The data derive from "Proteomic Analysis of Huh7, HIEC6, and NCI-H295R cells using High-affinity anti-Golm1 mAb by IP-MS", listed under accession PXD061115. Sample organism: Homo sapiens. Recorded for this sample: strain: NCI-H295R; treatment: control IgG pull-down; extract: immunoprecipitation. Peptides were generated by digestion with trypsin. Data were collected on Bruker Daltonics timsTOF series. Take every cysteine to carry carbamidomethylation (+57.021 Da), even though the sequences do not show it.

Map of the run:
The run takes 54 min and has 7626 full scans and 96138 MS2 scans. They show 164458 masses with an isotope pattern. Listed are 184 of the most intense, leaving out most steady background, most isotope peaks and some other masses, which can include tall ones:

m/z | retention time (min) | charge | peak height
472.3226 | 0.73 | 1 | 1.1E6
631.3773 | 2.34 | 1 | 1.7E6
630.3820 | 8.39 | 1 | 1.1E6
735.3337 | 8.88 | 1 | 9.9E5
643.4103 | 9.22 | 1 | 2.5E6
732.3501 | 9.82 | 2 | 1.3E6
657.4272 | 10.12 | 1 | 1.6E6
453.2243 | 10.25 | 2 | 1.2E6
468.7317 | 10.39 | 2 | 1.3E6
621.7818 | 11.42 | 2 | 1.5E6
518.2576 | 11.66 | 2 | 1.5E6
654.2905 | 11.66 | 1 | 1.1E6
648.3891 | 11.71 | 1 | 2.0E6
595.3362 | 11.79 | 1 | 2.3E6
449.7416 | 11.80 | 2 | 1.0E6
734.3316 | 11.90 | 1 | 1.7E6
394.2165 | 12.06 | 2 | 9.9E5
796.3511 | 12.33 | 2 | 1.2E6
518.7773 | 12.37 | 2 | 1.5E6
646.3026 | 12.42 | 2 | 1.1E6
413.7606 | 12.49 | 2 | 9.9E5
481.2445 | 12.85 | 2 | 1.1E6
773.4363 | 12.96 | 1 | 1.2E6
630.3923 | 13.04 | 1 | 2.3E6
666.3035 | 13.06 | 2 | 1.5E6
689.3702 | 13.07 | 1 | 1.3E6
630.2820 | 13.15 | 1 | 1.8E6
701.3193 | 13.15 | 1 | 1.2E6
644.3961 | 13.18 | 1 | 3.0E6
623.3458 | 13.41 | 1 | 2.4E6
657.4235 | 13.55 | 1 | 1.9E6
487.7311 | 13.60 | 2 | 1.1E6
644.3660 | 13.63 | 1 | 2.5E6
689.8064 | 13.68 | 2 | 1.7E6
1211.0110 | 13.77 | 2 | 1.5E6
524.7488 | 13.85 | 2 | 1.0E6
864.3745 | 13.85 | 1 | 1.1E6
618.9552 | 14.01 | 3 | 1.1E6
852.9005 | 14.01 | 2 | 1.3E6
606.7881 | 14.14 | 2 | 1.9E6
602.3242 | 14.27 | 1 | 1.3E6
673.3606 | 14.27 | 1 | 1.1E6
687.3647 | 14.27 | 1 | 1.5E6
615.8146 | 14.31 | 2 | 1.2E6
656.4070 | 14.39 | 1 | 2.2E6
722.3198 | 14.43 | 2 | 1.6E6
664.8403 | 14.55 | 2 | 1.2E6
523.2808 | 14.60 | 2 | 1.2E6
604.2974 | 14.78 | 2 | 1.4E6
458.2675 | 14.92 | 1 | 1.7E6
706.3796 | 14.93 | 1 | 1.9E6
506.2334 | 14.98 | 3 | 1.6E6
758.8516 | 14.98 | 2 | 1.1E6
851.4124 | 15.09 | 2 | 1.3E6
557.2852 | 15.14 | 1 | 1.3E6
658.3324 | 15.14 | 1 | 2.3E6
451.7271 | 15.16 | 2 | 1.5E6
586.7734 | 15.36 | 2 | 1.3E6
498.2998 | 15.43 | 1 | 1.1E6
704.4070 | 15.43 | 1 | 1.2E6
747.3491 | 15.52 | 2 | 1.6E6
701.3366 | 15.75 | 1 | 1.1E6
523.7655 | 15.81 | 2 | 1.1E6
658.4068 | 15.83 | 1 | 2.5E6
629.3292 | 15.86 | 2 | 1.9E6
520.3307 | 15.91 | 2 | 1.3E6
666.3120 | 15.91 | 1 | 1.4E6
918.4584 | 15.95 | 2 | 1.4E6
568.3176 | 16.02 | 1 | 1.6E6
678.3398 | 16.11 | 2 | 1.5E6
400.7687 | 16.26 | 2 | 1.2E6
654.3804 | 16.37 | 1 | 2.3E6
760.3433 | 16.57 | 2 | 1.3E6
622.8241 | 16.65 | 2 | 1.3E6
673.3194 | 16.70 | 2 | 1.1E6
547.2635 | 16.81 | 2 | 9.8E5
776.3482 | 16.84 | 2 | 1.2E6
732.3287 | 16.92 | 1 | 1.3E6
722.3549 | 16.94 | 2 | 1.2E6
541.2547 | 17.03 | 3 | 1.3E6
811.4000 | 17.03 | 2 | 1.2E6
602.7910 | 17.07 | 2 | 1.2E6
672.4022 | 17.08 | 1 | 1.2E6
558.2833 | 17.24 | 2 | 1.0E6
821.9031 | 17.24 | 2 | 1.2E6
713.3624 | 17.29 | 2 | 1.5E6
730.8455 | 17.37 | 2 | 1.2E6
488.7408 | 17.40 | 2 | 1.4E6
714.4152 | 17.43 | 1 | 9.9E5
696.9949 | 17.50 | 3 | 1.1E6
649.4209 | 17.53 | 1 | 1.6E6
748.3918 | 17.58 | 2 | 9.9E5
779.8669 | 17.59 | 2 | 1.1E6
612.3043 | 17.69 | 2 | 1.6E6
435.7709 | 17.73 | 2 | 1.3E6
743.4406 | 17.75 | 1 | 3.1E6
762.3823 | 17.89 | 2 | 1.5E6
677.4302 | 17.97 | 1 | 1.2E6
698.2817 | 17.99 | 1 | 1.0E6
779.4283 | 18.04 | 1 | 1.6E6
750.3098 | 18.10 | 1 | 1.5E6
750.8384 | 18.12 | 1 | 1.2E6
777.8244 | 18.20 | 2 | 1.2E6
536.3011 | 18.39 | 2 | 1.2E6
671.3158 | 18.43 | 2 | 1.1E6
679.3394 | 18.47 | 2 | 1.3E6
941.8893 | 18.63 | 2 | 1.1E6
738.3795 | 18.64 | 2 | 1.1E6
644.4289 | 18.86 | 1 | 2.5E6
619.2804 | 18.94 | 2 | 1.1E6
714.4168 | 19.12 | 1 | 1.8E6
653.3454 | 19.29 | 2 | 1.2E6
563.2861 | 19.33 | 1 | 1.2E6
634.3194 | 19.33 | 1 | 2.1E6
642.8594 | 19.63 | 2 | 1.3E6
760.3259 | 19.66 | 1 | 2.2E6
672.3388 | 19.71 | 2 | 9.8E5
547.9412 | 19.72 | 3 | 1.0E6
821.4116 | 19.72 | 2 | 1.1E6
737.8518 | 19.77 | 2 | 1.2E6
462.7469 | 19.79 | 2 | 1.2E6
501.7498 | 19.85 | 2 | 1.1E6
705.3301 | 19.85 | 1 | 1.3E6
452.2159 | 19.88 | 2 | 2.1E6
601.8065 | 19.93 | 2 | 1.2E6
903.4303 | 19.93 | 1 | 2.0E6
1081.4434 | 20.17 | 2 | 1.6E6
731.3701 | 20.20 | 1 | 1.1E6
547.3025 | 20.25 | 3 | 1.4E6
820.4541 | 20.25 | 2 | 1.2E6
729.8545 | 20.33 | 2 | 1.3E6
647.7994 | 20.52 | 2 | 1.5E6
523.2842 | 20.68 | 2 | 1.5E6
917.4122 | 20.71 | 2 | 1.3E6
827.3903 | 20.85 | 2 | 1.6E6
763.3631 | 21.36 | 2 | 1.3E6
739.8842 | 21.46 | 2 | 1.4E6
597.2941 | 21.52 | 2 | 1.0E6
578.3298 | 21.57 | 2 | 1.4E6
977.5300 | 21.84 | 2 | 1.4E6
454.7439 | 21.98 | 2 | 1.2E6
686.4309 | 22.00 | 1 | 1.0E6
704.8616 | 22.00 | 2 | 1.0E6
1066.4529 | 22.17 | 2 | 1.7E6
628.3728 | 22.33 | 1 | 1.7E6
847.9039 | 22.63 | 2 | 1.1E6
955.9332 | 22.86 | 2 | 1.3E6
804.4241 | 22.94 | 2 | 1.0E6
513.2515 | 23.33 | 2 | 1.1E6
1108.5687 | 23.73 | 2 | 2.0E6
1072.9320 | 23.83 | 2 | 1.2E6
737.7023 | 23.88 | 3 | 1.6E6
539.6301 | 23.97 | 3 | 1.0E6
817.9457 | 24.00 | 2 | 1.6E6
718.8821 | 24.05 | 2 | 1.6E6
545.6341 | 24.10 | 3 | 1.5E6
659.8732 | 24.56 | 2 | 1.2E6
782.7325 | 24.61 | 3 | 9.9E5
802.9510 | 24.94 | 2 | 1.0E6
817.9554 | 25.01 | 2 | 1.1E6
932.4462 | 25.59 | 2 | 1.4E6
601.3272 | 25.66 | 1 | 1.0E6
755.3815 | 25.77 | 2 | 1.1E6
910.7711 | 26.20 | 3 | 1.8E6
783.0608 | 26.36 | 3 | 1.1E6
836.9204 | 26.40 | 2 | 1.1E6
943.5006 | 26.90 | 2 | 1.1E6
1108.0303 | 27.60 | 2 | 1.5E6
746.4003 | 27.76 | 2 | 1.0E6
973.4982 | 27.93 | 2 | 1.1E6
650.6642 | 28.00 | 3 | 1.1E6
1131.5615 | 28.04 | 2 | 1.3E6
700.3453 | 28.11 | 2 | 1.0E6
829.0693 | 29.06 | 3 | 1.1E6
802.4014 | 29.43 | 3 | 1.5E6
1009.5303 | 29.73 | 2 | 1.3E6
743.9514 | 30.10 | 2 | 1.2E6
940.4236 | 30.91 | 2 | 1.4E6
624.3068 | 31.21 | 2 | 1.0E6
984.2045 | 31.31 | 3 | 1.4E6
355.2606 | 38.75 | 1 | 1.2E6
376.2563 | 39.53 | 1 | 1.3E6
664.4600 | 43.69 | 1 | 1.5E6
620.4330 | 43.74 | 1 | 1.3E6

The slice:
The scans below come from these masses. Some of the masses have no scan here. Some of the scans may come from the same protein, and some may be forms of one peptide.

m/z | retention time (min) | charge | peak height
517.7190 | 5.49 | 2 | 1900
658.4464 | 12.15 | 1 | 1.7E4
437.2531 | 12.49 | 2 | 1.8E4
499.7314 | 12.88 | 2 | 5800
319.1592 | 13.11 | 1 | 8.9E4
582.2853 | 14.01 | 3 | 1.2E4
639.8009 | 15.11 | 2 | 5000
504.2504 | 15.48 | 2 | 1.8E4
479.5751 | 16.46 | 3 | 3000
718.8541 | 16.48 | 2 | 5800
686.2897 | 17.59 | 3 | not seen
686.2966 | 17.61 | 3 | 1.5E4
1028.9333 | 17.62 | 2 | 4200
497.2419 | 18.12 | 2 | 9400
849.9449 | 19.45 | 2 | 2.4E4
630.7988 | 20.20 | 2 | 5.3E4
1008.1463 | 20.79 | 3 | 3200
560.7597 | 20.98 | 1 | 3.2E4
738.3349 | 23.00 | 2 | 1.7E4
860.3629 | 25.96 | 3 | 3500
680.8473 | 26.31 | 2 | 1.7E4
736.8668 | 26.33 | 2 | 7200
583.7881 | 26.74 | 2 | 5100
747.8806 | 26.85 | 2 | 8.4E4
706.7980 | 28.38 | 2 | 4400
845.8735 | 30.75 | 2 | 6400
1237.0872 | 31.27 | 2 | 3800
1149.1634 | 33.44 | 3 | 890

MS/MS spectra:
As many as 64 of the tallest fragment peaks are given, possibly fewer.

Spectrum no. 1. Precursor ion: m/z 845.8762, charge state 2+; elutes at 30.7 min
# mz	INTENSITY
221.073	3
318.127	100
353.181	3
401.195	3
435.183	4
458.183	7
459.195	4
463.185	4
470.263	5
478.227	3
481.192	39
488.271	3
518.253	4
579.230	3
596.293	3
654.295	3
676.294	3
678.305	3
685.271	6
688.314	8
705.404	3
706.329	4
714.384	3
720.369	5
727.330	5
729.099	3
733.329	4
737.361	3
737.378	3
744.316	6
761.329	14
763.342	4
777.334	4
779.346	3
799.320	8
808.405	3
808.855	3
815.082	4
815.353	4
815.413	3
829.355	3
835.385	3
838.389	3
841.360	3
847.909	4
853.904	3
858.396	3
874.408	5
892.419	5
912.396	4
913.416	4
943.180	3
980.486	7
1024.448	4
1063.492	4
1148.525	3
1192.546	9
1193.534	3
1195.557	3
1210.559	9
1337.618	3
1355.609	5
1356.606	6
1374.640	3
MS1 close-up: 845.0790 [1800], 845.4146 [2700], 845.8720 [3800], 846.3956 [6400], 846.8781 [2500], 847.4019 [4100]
Putative IDs: {"SVSLTCMINGFYPSD": "very high, 99%"}
Identified fragments: y2 (221.073); y3 (318.127); y4-H2O (463.185); b5-H2O (470.263); y4 (481.192); b5 (488.271); y6 (685.271); b7-H2O (761.329); b7 (779.346); y7 (799.320); b8-H2O (874.408); b8 (892.419); y8 (912.396); b10 (1063.492); b11-H2O (1192.546); b11-NH3 (1193.534); b11 (1210.559); b12-H2O (1355.609); b12-NH3 (1356.606)

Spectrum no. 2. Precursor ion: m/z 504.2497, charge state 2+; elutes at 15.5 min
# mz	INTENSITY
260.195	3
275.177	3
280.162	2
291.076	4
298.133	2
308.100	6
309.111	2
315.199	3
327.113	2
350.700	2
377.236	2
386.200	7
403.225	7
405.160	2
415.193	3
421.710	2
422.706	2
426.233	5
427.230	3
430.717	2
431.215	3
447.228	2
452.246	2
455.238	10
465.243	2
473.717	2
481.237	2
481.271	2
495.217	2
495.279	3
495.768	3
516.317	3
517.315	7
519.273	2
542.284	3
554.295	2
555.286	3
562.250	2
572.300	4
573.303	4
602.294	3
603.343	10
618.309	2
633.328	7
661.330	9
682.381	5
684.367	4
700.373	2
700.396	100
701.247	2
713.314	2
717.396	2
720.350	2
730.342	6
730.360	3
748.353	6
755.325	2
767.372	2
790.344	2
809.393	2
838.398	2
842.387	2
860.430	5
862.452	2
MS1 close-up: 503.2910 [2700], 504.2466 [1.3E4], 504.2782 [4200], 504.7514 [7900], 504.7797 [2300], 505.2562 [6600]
Putative IDs: {"FCPSIQGAK": "very high, 99%"}
Identified fragments: b2 (308.100); y7 2+ (350.700); y4-NH3 (386.200); y4 (403.225); b3 (405.160); y8-H2O 2+ (421.710); int. PSIQ (426.233); y8 2+ (430.717); y5 (516.317); y6 (603.343); y7-H2O (682.381); y7 (700.396); b7 (790.344); y8 (860.430)

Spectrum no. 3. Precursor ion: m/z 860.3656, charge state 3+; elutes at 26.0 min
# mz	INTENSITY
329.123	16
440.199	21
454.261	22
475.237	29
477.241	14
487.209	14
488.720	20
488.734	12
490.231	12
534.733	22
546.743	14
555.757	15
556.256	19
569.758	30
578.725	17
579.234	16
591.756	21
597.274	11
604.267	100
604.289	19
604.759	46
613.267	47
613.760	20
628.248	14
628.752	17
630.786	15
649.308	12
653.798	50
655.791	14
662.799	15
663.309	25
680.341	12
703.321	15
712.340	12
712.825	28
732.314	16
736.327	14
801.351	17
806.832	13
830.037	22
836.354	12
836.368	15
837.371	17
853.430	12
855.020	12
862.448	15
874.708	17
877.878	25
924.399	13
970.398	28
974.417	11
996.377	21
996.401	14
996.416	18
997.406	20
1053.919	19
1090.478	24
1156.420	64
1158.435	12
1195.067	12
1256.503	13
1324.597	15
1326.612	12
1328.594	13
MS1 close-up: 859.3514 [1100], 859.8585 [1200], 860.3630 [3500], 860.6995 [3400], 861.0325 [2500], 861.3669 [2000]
Putative IDs: {"VAEHLEMCPASVVCCTMEWNR": "high, 90%"}
Identified fragments: int. PASVV (454.261); y3 (475.237); b10 2+ (569.758); y8 2+ (578.725); b11-H2O 2+ (604.267); y4 (604.289); b11 2+ (613.267); y9 2+ (628.248); y9 2+ isotope (628.752); b12-H2O 2+ (653.798); b12 2+ (662.799); b13-H2O 2+ (703.321); b13 2+ (712.340); y6 (836.368); b8 (970.398); y7 (996.401); y8 (1156.420); b12 (1324.597)

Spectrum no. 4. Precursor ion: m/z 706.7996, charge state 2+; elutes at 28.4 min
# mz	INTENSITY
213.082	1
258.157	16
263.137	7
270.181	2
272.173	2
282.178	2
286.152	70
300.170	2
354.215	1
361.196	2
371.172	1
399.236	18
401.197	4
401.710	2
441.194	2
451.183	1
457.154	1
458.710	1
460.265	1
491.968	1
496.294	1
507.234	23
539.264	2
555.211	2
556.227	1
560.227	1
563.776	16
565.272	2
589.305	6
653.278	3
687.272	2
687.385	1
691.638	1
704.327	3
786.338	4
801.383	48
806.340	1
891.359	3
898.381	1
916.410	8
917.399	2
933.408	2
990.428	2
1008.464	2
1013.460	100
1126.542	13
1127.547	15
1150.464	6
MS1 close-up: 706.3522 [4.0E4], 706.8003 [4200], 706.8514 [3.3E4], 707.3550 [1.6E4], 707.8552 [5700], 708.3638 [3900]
Putative IDs: {"VPCLNSDFGCPF": "moderate, 75%"}
Identified fragments: y2 (263.137); b7 (786.338); b8 (933.408); b9 (990.428); b10 (1150.464)

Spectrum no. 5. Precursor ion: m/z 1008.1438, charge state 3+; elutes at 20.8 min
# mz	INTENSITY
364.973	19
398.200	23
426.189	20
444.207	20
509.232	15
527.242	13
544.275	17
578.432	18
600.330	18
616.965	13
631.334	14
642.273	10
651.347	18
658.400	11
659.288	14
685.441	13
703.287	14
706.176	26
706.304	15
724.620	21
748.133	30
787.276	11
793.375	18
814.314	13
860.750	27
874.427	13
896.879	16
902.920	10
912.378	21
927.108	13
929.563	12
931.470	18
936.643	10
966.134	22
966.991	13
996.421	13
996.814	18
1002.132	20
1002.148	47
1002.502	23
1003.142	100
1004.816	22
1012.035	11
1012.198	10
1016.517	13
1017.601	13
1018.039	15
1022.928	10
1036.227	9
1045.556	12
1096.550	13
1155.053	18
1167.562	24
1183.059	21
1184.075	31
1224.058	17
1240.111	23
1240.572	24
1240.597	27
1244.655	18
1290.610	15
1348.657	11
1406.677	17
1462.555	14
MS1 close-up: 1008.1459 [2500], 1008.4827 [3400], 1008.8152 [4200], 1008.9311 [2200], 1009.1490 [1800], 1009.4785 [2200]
Putative IDs: {"QSNLTN(+0.98)GDCVASSDGTSKPSSSLAVAAQLR": "moderate, 65%"}
Identified fragments: b4-NH3 (426.189); b5-NH3 (527.242); b5 (544.275); y12 2+ (600.330); b6-NH3 (642.273); b6 (659.288); b8-NH3 (814.314); b18 2+ (912.378); y19 2+ (931.470); y20 2+ (966.991); precursor-H2O 3+ (1002.148); y21 2+ (1016.517); y22 2+ (1096.550); b25-H2O 2+ (1224.058); y25 2+ (1240.111); y26 2+ (1290.610)

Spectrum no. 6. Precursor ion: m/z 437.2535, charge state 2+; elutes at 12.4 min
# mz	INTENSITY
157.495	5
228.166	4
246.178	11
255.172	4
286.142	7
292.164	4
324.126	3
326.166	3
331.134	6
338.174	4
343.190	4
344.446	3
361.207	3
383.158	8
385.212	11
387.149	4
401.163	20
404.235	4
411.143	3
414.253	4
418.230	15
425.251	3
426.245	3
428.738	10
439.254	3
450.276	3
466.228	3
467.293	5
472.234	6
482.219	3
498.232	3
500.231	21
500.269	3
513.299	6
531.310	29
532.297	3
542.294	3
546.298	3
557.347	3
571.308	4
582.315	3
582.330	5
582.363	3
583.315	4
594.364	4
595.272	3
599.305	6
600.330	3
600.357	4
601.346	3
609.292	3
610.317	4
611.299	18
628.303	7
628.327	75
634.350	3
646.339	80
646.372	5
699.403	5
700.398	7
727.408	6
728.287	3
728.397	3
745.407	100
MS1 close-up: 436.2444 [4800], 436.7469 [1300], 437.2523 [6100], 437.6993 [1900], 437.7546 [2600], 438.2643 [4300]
Putative IDs: {"KVDLGDVK": "very high, 99%"}
Identified fragments: b2 (228.166); y2 (246.178); b3-NH3 (326.166); y3 (361.207); int. DLGD (401.163); y4 (418.230); precursor-NH3 2+ (428.738); b4-NH3 (439.254); b5 (513.299); y5 (531.310); a6 (600.330); b6-H2O (610.317); b6-NH3 (611.299); b6 (628.327); y6 (646.339); a7 (699.403); b7 (727.408); y7 (745.407)

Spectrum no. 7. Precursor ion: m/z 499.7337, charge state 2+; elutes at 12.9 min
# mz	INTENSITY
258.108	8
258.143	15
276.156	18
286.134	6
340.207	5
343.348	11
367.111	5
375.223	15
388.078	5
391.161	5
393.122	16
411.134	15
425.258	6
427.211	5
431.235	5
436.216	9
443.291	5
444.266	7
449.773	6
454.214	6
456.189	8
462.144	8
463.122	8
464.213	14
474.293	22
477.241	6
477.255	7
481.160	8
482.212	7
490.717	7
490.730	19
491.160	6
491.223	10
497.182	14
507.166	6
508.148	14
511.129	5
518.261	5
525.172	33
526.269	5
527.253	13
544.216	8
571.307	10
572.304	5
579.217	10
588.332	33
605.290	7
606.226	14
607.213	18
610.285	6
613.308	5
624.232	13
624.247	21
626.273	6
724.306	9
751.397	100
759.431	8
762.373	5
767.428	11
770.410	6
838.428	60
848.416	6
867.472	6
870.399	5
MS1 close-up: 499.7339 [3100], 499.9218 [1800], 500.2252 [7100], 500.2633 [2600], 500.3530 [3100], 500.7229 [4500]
Putative IDs: {"CSYNVVEK": "very high, 99%"}
Identified fragments: y2-H2O (258.143); y2 (276.156); y3 (375.223); b3-H2O (393.122); b3 (411.134); int. SYNV (464.213); y4 (474.293); precursor-H2O 2+ (490.730); precursor-NH3 2+ (491.223); a4 (497.182); b4-H2O (507.166); b4-NH3 (508.148); b4 (525.172); y5-NH3 (571.307); y5 (588.332); b5-H2O (606.226); b5-NH3 (607.213); b5 (624.247); y6 (751.397); y7 (838.428)

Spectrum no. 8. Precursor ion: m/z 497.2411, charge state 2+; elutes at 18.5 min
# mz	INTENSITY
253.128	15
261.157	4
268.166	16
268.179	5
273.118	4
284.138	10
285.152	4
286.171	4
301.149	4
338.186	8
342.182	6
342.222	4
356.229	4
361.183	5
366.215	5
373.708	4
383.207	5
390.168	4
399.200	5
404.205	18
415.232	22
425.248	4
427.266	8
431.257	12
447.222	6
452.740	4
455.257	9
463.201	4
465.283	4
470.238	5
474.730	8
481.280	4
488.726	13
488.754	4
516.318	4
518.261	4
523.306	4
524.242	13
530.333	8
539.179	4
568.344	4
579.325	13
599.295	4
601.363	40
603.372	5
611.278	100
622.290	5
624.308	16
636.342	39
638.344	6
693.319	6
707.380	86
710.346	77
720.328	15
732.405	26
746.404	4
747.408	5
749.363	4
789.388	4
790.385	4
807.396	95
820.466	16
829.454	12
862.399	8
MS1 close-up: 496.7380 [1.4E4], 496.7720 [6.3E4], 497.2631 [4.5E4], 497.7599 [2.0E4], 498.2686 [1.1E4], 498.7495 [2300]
Putative IDs: {"WPVSYADR": "very high, 99%"}
Identified fragments: y2-NH3 (273.118); b2 (284.138); y3 (361.183); b3 (383.207); y7 2+ (404.205); int. PVSY (447.222); b4 (470.238); precursor-NH3 2+ (488.726); int. PVSYA (518.261); y4 (524.242); y5 (611.278); y6-NH3 (693.319); y6 (710.346); y7-H2O (789.388); y7 (807.396)
Probable co-eluting peptide: YPMAVGLNK [z=2] - y2 (261.157); y4 (431.257); b4 (463.201); y6 (601.363); y7 (732.405); y8 (829.454)

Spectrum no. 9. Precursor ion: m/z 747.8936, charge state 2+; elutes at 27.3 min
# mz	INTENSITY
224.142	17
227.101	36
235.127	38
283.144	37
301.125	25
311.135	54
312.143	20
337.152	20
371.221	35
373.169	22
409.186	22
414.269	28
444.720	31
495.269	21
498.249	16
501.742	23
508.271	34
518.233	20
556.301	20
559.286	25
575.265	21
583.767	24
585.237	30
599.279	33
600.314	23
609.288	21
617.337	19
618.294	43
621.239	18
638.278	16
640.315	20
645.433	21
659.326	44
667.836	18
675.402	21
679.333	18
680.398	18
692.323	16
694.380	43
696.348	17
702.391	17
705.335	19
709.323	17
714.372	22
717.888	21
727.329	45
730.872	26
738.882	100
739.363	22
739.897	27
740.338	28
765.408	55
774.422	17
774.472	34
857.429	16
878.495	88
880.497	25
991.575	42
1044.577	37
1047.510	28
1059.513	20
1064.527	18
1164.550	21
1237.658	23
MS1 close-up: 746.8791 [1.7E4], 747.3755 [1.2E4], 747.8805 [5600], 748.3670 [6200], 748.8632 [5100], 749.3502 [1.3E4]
Putative IDs: {"EKDMLLAEAFSLK": "very high, 99%"}
Identified fragments: b3 (373.169); b5-H2O (599.279); b11-H2O 2+ (609.288); b11 2+ (618.294); y6 (694.380); precursor-H2O 2+ (738.882); y7 (765.408); y8 (878.495); y9 (991.575); y11 (1237.658)

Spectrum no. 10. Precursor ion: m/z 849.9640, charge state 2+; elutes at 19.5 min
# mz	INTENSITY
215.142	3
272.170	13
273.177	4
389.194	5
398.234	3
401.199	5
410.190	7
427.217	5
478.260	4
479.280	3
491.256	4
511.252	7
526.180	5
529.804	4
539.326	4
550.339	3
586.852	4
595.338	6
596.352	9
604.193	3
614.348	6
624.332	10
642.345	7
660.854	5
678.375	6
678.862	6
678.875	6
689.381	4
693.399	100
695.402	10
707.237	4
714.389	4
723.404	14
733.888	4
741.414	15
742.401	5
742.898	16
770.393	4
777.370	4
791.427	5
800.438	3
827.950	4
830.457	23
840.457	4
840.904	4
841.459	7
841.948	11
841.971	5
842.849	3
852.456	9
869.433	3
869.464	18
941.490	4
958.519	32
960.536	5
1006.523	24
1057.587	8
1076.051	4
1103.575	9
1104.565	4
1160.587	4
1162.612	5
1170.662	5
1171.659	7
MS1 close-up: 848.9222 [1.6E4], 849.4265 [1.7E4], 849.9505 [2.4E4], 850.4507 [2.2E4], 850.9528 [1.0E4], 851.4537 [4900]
Putative IDs: {"TLEGQLVQHPGPGIPR": "very high, 99%"}
Identified fragments: b2 (215.142); y2 (272.170); int. GQLV (398.234); b4 (401.199); b5-H2O (511.252); y5 (539.326); y6 (596.352); a6 (614.348); b6-H2O (624.332); b6 (642.345); y13 2+ (678.375); y13 2+ isotope (678.875); y7 (693.399); b14 2+ (714.389); b7-H2O (723.404); y14-H2O 2+ (733.888); b7 (741.414); y14 2+ (742.898); y8 (830.457); precursor-NH3 2+ (841.459); b8-NH3 (852.456); b8 (869.464); y9-NH3 (941.490); y9 (958.519); b9 (1006.523); y10 (1057.587); b10 (1103.575); b11 (1160.587); y11 (1170.662); y11 isotope (1171.659)

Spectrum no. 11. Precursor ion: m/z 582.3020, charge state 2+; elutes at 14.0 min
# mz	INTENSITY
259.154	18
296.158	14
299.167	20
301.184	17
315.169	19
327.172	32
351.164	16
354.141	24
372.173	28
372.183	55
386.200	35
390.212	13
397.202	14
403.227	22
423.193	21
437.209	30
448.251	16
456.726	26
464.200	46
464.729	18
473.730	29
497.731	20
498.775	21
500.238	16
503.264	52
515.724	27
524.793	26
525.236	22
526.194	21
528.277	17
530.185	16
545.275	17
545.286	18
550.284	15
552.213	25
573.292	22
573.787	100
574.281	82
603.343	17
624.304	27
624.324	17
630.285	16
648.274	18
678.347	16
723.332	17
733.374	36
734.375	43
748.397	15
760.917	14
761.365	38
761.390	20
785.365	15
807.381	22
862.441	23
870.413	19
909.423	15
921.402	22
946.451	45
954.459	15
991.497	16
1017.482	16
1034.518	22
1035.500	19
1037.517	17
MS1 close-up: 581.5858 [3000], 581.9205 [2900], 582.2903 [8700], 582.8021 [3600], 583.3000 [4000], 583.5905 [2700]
Against scan 2, this peptide measures about 156.10 Da heavier. Recurring here: that scan's y4 and y6. Shifted by that mass: scan 2's b2 to 464.200 (b3 here), b7 to 946.451 (b8 here).
Putative IDs: {"RFCPSIQGAK": "high, 95%"}
Identified fragments: int. IQG (299.167); b6-H2O 2+ (372.183); y4-NH3 (386.200); y4 (403.227); b3 (464.200); b8-H2O 2+ (464.729); b8 2+ (473.730); b9-H2O 2+ (500.238); precursor-H2O 2+ (573.292); precursor-NH3 2+ (573.787); y6 (603.343); b5-H2O (630.285); b5 (648.274); a6 (733.374); b6 (761.365); b8 (946.451); b9 (1017.482)

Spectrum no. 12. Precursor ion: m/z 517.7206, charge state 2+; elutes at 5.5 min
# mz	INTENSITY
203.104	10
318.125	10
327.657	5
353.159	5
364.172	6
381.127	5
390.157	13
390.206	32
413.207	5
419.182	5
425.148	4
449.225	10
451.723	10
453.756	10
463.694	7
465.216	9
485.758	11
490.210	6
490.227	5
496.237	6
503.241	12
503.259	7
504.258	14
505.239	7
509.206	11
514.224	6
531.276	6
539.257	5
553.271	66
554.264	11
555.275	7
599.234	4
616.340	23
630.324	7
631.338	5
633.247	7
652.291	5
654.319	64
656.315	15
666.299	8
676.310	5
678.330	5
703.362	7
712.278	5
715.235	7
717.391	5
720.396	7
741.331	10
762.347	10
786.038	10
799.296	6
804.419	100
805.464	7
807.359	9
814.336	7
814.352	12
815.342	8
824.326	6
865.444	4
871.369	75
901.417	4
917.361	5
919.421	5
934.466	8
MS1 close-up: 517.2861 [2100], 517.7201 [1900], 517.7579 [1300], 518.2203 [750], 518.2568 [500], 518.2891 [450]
Putative IDs: {"YGCTYSQR": "very high, 99%"}
Identified fragments: b3 (381.127); y3 (390.206); int. CTY (425.148); precursor-NH3 2+ (509.206); y4 (553.271); y5 (654.319); y6 (814.352); y7 (871.369)

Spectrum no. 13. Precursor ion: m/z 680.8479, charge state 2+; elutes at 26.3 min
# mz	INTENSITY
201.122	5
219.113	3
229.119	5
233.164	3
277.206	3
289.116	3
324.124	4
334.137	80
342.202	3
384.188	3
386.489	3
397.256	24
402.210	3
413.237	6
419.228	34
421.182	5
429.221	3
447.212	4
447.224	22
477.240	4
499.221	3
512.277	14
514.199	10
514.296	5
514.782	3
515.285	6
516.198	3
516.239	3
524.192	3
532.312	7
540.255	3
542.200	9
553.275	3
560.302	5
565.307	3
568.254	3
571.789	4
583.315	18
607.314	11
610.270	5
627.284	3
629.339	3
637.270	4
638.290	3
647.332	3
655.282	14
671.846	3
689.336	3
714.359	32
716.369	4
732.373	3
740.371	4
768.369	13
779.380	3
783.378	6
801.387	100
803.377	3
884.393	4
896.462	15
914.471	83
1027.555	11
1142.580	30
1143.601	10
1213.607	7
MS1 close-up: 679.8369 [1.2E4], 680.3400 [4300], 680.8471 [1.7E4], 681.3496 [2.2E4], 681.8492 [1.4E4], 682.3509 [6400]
Putative IDs: {"FADILSMADHLK": "very high, 99%"}
Identified fragments: int. LS (201.122); b2 (219.113); int. DI (229.119); b3 (334.137); int. DIL (342.202); y3 (397.256); int. ADIL (413.237); a4 (419.228); b4-H2O (429.221); b4 (447.224); y4 (512.277); a5 (532.312); b5 (560.302); y5-H2O (565.307); y10 2+ (571.789); y5 (583.315); y11 2+ (607.314); b6-H2O (629.339); b6 (647.332); precursor-H2O 2+ (671.846); y6 (714.359); y7-H2O (783.378); y7 (801.387); y8-H2O (896.462); y8 (914.471); y9 (1027.555); y10 (1142.580); y11 (1213.607)

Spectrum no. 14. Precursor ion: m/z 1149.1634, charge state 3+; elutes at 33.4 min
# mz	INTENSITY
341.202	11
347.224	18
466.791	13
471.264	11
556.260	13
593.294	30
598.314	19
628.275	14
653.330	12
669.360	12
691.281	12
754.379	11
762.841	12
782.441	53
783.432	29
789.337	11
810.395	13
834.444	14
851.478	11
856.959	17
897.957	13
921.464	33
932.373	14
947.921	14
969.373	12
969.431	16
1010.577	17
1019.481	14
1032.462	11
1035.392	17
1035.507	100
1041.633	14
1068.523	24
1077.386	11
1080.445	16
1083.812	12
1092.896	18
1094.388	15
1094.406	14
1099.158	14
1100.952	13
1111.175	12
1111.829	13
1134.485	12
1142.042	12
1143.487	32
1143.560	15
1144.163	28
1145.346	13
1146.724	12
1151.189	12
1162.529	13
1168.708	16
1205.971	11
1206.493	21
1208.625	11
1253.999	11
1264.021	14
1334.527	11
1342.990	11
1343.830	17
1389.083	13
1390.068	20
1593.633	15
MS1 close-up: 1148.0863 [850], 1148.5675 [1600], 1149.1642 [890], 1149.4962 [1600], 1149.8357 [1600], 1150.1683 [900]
Putative IDs: {"IGDLQAAIEDEMES(+79.97)DENEDLINSLQDMVTK": "moderate, 75%"}
Identified fragments: y3 (347.224); y5 (593.294); b6 (598.314); b7 (669.360); b8 (782.441); y14 2+ (810.395); y7 (834.444); y8 (921.464); y9 (1035.507); y18 2+ (1080.445); precursor-NH3 3+ (1143.487); y23 2+ (1389.083)

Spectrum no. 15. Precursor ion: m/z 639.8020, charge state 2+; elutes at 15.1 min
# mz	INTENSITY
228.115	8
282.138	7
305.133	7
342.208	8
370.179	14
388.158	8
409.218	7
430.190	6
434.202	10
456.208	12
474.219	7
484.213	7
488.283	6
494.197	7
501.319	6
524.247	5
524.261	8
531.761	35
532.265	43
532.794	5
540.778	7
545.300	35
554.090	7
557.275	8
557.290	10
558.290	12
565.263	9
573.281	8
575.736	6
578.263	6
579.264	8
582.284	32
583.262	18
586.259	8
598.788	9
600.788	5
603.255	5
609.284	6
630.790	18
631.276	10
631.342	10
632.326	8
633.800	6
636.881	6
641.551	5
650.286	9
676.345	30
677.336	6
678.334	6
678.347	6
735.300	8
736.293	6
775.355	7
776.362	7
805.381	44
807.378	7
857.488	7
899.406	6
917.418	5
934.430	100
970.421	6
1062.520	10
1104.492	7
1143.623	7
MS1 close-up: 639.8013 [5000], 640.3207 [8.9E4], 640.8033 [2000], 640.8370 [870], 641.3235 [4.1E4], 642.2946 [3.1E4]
Putative IDs: {"DTKEEMGELAR": "very high, 99%"}
Identified fragments: y3-NH3 (342.208); b4-H2O (456.208); b4 (474.219); y4 (488.283); y9 2+ (531.761); y9 2+ isotope (532.265); y5 (545.300); y10-H2O 2+ (573.281); y10 2+ (582.284); b5 (603.255); precursor-H2O 2+ (630.790); y6 (676.345); y7 (805.381); y8-NH3 (917.418); y8 (934.430); y9 (1062.520); b10 (1104.492)

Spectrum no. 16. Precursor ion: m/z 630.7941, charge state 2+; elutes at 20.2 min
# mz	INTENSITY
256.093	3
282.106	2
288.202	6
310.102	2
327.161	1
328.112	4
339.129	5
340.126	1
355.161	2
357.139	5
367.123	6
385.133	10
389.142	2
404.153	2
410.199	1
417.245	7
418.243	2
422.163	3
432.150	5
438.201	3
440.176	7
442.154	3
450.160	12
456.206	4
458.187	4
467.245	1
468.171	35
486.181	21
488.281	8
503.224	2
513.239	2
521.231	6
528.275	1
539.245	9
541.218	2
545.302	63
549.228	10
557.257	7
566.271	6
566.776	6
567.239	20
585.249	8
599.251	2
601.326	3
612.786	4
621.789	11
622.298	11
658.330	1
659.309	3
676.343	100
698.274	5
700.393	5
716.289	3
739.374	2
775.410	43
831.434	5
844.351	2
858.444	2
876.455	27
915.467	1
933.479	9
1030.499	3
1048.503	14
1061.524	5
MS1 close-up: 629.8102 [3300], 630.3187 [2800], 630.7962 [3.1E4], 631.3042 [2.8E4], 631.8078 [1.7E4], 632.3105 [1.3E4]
Putative IDs: {"D(-18.01)TKEEMGELAR": "very low, 30%", "DT(-18.01)KEEMGELAR": "very low, 30%", "DTKE(-18.01)EMGELAR": "very low, 20%"}
Too few site-determining ions to place the modification firmly.
Identified fragments (first sequence): b3 (327.161); b4-H2O (438.201); b4 (456.206); y4 (488.281); y5-NH3 (528.275); y5 (545.302); a5 (557.257); b5-H2O (567.239); b5 (585.249); precursor-H2O 2+ (621.789); y6-H2O (658.330); y6-NH3 (659.309); y6 (676.343); b6-H2O (698.274); b6 (716.289)

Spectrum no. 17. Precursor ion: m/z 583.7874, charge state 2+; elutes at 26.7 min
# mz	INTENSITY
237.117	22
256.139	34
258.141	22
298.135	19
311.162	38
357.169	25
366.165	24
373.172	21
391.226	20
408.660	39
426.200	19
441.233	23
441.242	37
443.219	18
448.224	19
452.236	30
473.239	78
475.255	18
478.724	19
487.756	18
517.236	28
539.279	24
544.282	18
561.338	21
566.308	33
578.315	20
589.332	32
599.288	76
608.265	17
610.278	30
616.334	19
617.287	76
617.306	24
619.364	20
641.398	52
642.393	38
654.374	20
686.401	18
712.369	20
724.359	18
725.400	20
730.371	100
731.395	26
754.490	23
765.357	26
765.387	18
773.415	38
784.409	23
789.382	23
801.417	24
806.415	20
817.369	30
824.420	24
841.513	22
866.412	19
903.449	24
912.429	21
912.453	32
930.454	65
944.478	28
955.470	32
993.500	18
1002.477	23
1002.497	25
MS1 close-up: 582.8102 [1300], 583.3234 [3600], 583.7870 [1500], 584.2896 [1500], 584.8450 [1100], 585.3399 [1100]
Putative IDs: {"EKDMLLAEAF": "very high, 99%"}
Identified fragments: b2 (258.141); y3 (366.165); b3 (373.172); int. DMLL (473.239); b5-H2O (599.288); b5 (617.287); b6-H2O (712.369); b6 (730.371); a7 (773.415); b7 (801.417); b8-H2O (912.453); b8 (930.454)

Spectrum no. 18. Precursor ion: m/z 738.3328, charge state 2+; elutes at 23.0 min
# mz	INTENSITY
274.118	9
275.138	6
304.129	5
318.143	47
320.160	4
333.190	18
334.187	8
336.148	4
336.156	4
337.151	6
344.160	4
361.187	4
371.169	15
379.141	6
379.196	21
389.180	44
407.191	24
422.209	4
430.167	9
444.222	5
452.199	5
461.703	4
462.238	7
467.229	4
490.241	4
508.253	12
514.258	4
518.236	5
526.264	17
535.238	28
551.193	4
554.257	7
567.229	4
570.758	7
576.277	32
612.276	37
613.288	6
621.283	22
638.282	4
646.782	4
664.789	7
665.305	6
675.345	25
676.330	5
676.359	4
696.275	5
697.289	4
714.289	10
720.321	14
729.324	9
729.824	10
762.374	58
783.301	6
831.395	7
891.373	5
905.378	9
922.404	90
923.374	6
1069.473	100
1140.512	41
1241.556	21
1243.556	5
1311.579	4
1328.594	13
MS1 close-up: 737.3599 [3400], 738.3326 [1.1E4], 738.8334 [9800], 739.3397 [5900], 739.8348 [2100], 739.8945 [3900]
Putative IDs: {"FSTAFCSVNEWK": "very high, 99%"}
Identified fragments: b3-H2O (318.143); int. TAF (320.160); y2 (333.190); b3 (336.156); int. AFC (379.141); a4 (379.196); b4-H2O (389.180); b4 (407.191); int. NEW (430.167); y3-H2O (444.222); y7 2+ (461.703); y3 (462.238); a5 (526.264); y8 2+ (535.238); b5 (554.257); y9 2+ (570.758); y4 (576.277); y10-H2O 2+ (612.276); y10 2+ (621.283); y11 2+ (664.789); y5 (675.345); b6-H2O (696.275); b6 (714.289); precursor-H2O 2+ (729.324); precursor-NH3 2+ (729.824); y6 (762.374); b7-H2O (783.301); y7-NH3 (905.378); y7 (922.404); y8 (1069.473); y9 (1140.512); y10 (1241.556); y11-NH3 (1311.579); y11 (1328.594)

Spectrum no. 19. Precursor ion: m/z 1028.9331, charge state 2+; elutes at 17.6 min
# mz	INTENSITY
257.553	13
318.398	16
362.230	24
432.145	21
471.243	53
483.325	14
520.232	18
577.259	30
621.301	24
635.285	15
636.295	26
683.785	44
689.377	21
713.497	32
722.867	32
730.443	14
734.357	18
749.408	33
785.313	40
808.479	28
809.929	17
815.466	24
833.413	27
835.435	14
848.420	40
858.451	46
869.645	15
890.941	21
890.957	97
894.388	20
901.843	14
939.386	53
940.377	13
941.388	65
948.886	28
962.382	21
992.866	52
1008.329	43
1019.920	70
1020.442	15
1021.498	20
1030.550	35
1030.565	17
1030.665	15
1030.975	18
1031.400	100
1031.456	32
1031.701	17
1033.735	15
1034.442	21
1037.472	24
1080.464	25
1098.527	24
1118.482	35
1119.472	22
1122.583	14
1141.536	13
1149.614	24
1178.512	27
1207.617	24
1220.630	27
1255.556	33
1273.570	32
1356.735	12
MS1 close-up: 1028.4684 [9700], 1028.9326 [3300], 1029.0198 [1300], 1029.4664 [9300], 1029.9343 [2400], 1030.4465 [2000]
Putative IDs: {"(+42.01)-MEEELQHSHCVNCVSR": "high, 90%"}
Identified fragments: b3 (432.145); y5 (635.285); y11-NH3 2+ (683.785); y6 (734.357); b6-NH3 (785.313); y7 (894.388); b7 (939.386); precursor-H2O 2+ (1019.920); precursor-NH3 2+ (1020.442); y8 (1031.456); y9 (1118.482); y10 (1255.556)

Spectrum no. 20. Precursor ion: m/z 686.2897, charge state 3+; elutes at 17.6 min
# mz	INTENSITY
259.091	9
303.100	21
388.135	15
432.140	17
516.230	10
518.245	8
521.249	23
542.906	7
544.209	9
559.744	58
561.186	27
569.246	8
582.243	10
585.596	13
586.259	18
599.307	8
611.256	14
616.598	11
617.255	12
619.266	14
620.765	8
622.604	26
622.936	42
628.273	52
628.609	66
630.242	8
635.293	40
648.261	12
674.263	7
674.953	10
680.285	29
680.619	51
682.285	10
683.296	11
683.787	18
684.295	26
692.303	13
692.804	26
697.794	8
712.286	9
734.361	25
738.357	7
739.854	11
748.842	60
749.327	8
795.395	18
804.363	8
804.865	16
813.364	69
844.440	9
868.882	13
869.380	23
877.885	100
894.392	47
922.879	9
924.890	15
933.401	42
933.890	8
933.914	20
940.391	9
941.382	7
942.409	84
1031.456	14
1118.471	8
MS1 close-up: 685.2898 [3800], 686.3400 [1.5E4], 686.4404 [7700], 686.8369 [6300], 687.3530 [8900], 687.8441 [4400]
Same neutral mass as scan 19, in a different charge state and at about the same time. Recurring here: that scan's b3, y5, y6, y7, y8 and y9.
Putative IDs: {"(+42.01)-MEEELQHSHCVNCVSR": "very high, 99%"}
Identified fragments: int. EE (259.091); b2 (303.100); int. EEE (388.135); b3 (432.140); y8 2+ (516.230); y4 (521.249); y9 2+ (559.744); b4 (561.186); b9 2+ (582.243); y14 3+ (585.596); y10-H2O 2+ (619.266); y10 2+ (628.273); y15 3+ (628.609); y5 (635.293); b5 (674.263); precursor-H2O 3+ (680.285); precursor-NH3 3+ (680.619); y11-H2O 2+ (683.296); y11-NH3 2+ (683.787); y11 2+ (692.303); y6 (734.361); y12 2+ (748.842); y13-H2O 2+ (804.363); y13-H2O 2+ isotope (804.865); y13 2+ (813.364); y14-H2O 2+ (868.882); y14-NH3 2+ (869.380); y14 2+ (877.885); y7 (894.392); y15-H2O 2+ (933.401); y15-NH3 2+ (933.890); y15 2+ (942.409); y8 (1031.456); y9 (1118.471)

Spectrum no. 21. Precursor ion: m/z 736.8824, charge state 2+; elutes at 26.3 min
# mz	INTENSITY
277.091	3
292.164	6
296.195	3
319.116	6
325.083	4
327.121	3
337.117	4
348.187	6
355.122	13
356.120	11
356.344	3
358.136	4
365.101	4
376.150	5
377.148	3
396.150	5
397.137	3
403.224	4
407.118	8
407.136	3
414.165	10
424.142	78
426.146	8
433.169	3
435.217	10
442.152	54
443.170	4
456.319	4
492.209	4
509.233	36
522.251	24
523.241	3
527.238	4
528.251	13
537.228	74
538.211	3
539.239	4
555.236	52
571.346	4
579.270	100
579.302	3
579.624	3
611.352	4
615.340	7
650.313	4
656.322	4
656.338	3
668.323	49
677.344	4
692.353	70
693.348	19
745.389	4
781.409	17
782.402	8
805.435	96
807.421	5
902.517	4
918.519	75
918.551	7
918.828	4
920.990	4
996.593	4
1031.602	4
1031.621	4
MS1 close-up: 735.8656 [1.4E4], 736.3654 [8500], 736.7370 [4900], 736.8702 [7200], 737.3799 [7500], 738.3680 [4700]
Putative IDs: {"(-17.03)-QDQSIILLGSSGSGK": "very high, 99%"}
Identified fragments: b3-H2O (337.117); y4 (348.187); b3 (355.122); y9 2+ (403.224); b4-H2O (424.142); y5 (435.217); b4 (442.152); y6 (522.251); b5-H2O (537.228); b5-NH3 (538.211); b5 (555.236); y7 (579.270); y13-NH3 2+ (615.340); b6-H2O (650.313); b6 (668.323); y8 (692.353); b7 (781.409); y9 (805.435); y10 (918.519); y11 (1031.602)

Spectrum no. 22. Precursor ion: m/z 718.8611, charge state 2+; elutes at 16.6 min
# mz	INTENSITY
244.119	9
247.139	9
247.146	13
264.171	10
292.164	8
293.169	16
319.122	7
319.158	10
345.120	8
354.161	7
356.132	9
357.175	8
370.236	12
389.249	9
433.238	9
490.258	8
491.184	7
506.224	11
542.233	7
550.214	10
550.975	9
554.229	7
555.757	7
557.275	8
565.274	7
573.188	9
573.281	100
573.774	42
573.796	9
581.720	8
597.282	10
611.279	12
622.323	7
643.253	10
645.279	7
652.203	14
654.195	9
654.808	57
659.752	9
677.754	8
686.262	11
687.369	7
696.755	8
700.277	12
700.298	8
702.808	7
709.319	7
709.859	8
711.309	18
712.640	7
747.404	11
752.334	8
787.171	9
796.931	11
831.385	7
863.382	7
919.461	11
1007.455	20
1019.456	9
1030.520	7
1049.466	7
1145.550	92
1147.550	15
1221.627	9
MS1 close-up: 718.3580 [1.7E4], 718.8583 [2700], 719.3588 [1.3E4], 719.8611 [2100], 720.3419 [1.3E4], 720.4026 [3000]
Putative IDs: {"KYPEGNSSWQIK": "high, 90%"}
Identified fragments: a2 (264.171); b2 (292.164); b5-H2O (557.275); y10 2+ (573.281); y11 2+ (654.808); precursor-H2O 2+ (709.859); b8 (863.382); y8 (919.461); b9 (1049.466); y10 (1145.550)

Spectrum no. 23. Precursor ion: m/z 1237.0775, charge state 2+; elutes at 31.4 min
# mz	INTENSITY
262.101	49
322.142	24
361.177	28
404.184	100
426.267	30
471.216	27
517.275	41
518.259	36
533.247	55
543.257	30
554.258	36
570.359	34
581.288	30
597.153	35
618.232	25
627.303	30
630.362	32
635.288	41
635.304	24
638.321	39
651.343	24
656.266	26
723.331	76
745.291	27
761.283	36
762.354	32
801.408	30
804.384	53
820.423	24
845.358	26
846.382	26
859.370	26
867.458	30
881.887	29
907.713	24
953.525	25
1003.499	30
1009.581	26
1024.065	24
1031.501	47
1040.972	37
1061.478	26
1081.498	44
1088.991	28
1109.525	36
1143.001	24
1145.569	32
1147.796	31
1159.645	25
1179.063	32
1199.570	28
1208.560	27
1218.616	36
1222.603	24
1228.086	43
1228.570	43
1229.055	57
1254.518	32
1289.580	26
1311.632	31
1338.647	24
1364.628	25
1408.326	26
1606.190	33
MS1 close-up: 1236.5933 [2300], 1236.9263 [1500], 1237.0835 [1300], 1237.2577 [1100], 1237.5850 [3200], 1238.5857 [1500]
Putative IDs: {"YFPDVTVTWEVDGTTQTTGIEN": "low, 60%"}
Identified fragments: y2 (262.101); y5 (533.247); b6 (723.331); y7 (762.354); b7-H2O (804.384); y8-NH3 (846.382); b9 (1109.525); precursor-NH3 2+ (1228.570); y13 (1364.628)

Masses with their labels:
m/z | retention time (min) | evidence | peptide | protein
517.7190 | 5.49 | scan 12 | YGCTYSQR | FBXO30
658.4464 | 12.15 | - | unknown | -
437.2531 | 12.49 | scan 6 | KVDLGDVK | FBXO30
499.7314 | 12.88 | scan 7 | CSYNVVEK | FBXO30
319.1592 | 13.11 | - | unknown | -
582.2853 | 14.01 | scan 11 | RFCPSIQGAK | FBXO30
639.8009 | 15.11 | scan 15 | DTKEEMGELAR | MYO18A
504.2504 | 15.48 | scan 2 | FCPSIQGAK | FBXO30
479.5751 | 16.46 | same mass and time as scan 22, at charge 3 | KYPEGNSSWQIK | FBXO30
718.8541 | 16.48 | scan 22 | KYPEGNSSWQIK | FBXO30
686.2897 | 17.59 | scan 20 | (+42.01)-MEEELQHSHCVNCVSR | FBXO30
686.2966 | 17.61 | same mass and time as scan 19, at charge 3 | (+42.01)-MEEELQHSHCVNCVSR | FBXO30
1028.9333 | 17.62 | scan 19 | (+42.01)-MEEELQHSHCVNCVSR | FBXO30
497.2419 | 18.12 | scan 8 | WPVSYADR | FBXO30
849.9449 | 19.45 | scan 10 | TLEGQLVQHPGPGIPR | MYO18A
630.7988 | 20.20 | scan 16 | D(-18.01)TKEEMGELAR (site uncertain) | MYO18A
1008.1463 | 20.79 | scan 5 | QSNLTN(+0.98)GDCVASSDGTSKPSSSLAVAAQLR (uncertain) | FBXO30, if the peptide is right
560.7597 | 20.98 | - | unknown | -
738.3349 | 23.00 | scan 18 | FSTAFCSVNEWK | FBXO30
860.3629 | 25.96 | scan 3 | VAEHLEMCPASVVCCTMEWNR | FBXO30
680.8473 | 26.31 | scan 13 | FADILSMADHLK | FBXO30
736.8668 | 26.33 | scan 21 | (-17.03)-QDQSIILLGSSGSGK | MYO18A
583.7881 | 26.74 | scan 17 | EKDMLLAEAF | MYO18A
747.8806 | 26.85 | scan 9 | EKDMLLAEAFSLK | MYO18A
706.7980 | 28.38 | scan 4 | VPCLNSDFGCPF (uncertain) | FBXO30, if the peptide is right
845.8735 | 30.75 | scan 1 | SVSLTCMINGFYPSD | -
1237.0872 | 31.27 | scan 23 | YFPDVTVTWEVDGTTQTTGIEN (uncertain) | -
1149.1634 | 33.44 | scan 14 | IGDLQAAIEDEMES(+79.97)DENEDLINSLQDMVTK (uncertain) | MYO18A, if the peptide is right

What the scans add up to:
- Scans 2, 3, 6, 7, 8, 11, 12, 13, 18, 19, 20 and 22: 11 peptides of F-box only protein 30 (FBXO30, Q8TB52). These scans cover residues 1-16, 76-104, 369-376, 560-577, 665-676, 682-705 and 707-714 of its 745 residues. Scans 4 and 5 may belong here too.
- Scans 9, 10, 15, 16, 17 and 21: 5 peptides of Unconventional myosin-XVIIIa (MYO18A, Q92614). These scans cover residues 171-186, 490-504, 1487-1499 and 1882-1892 of its 2054 residues. Scan 14 may belong here too.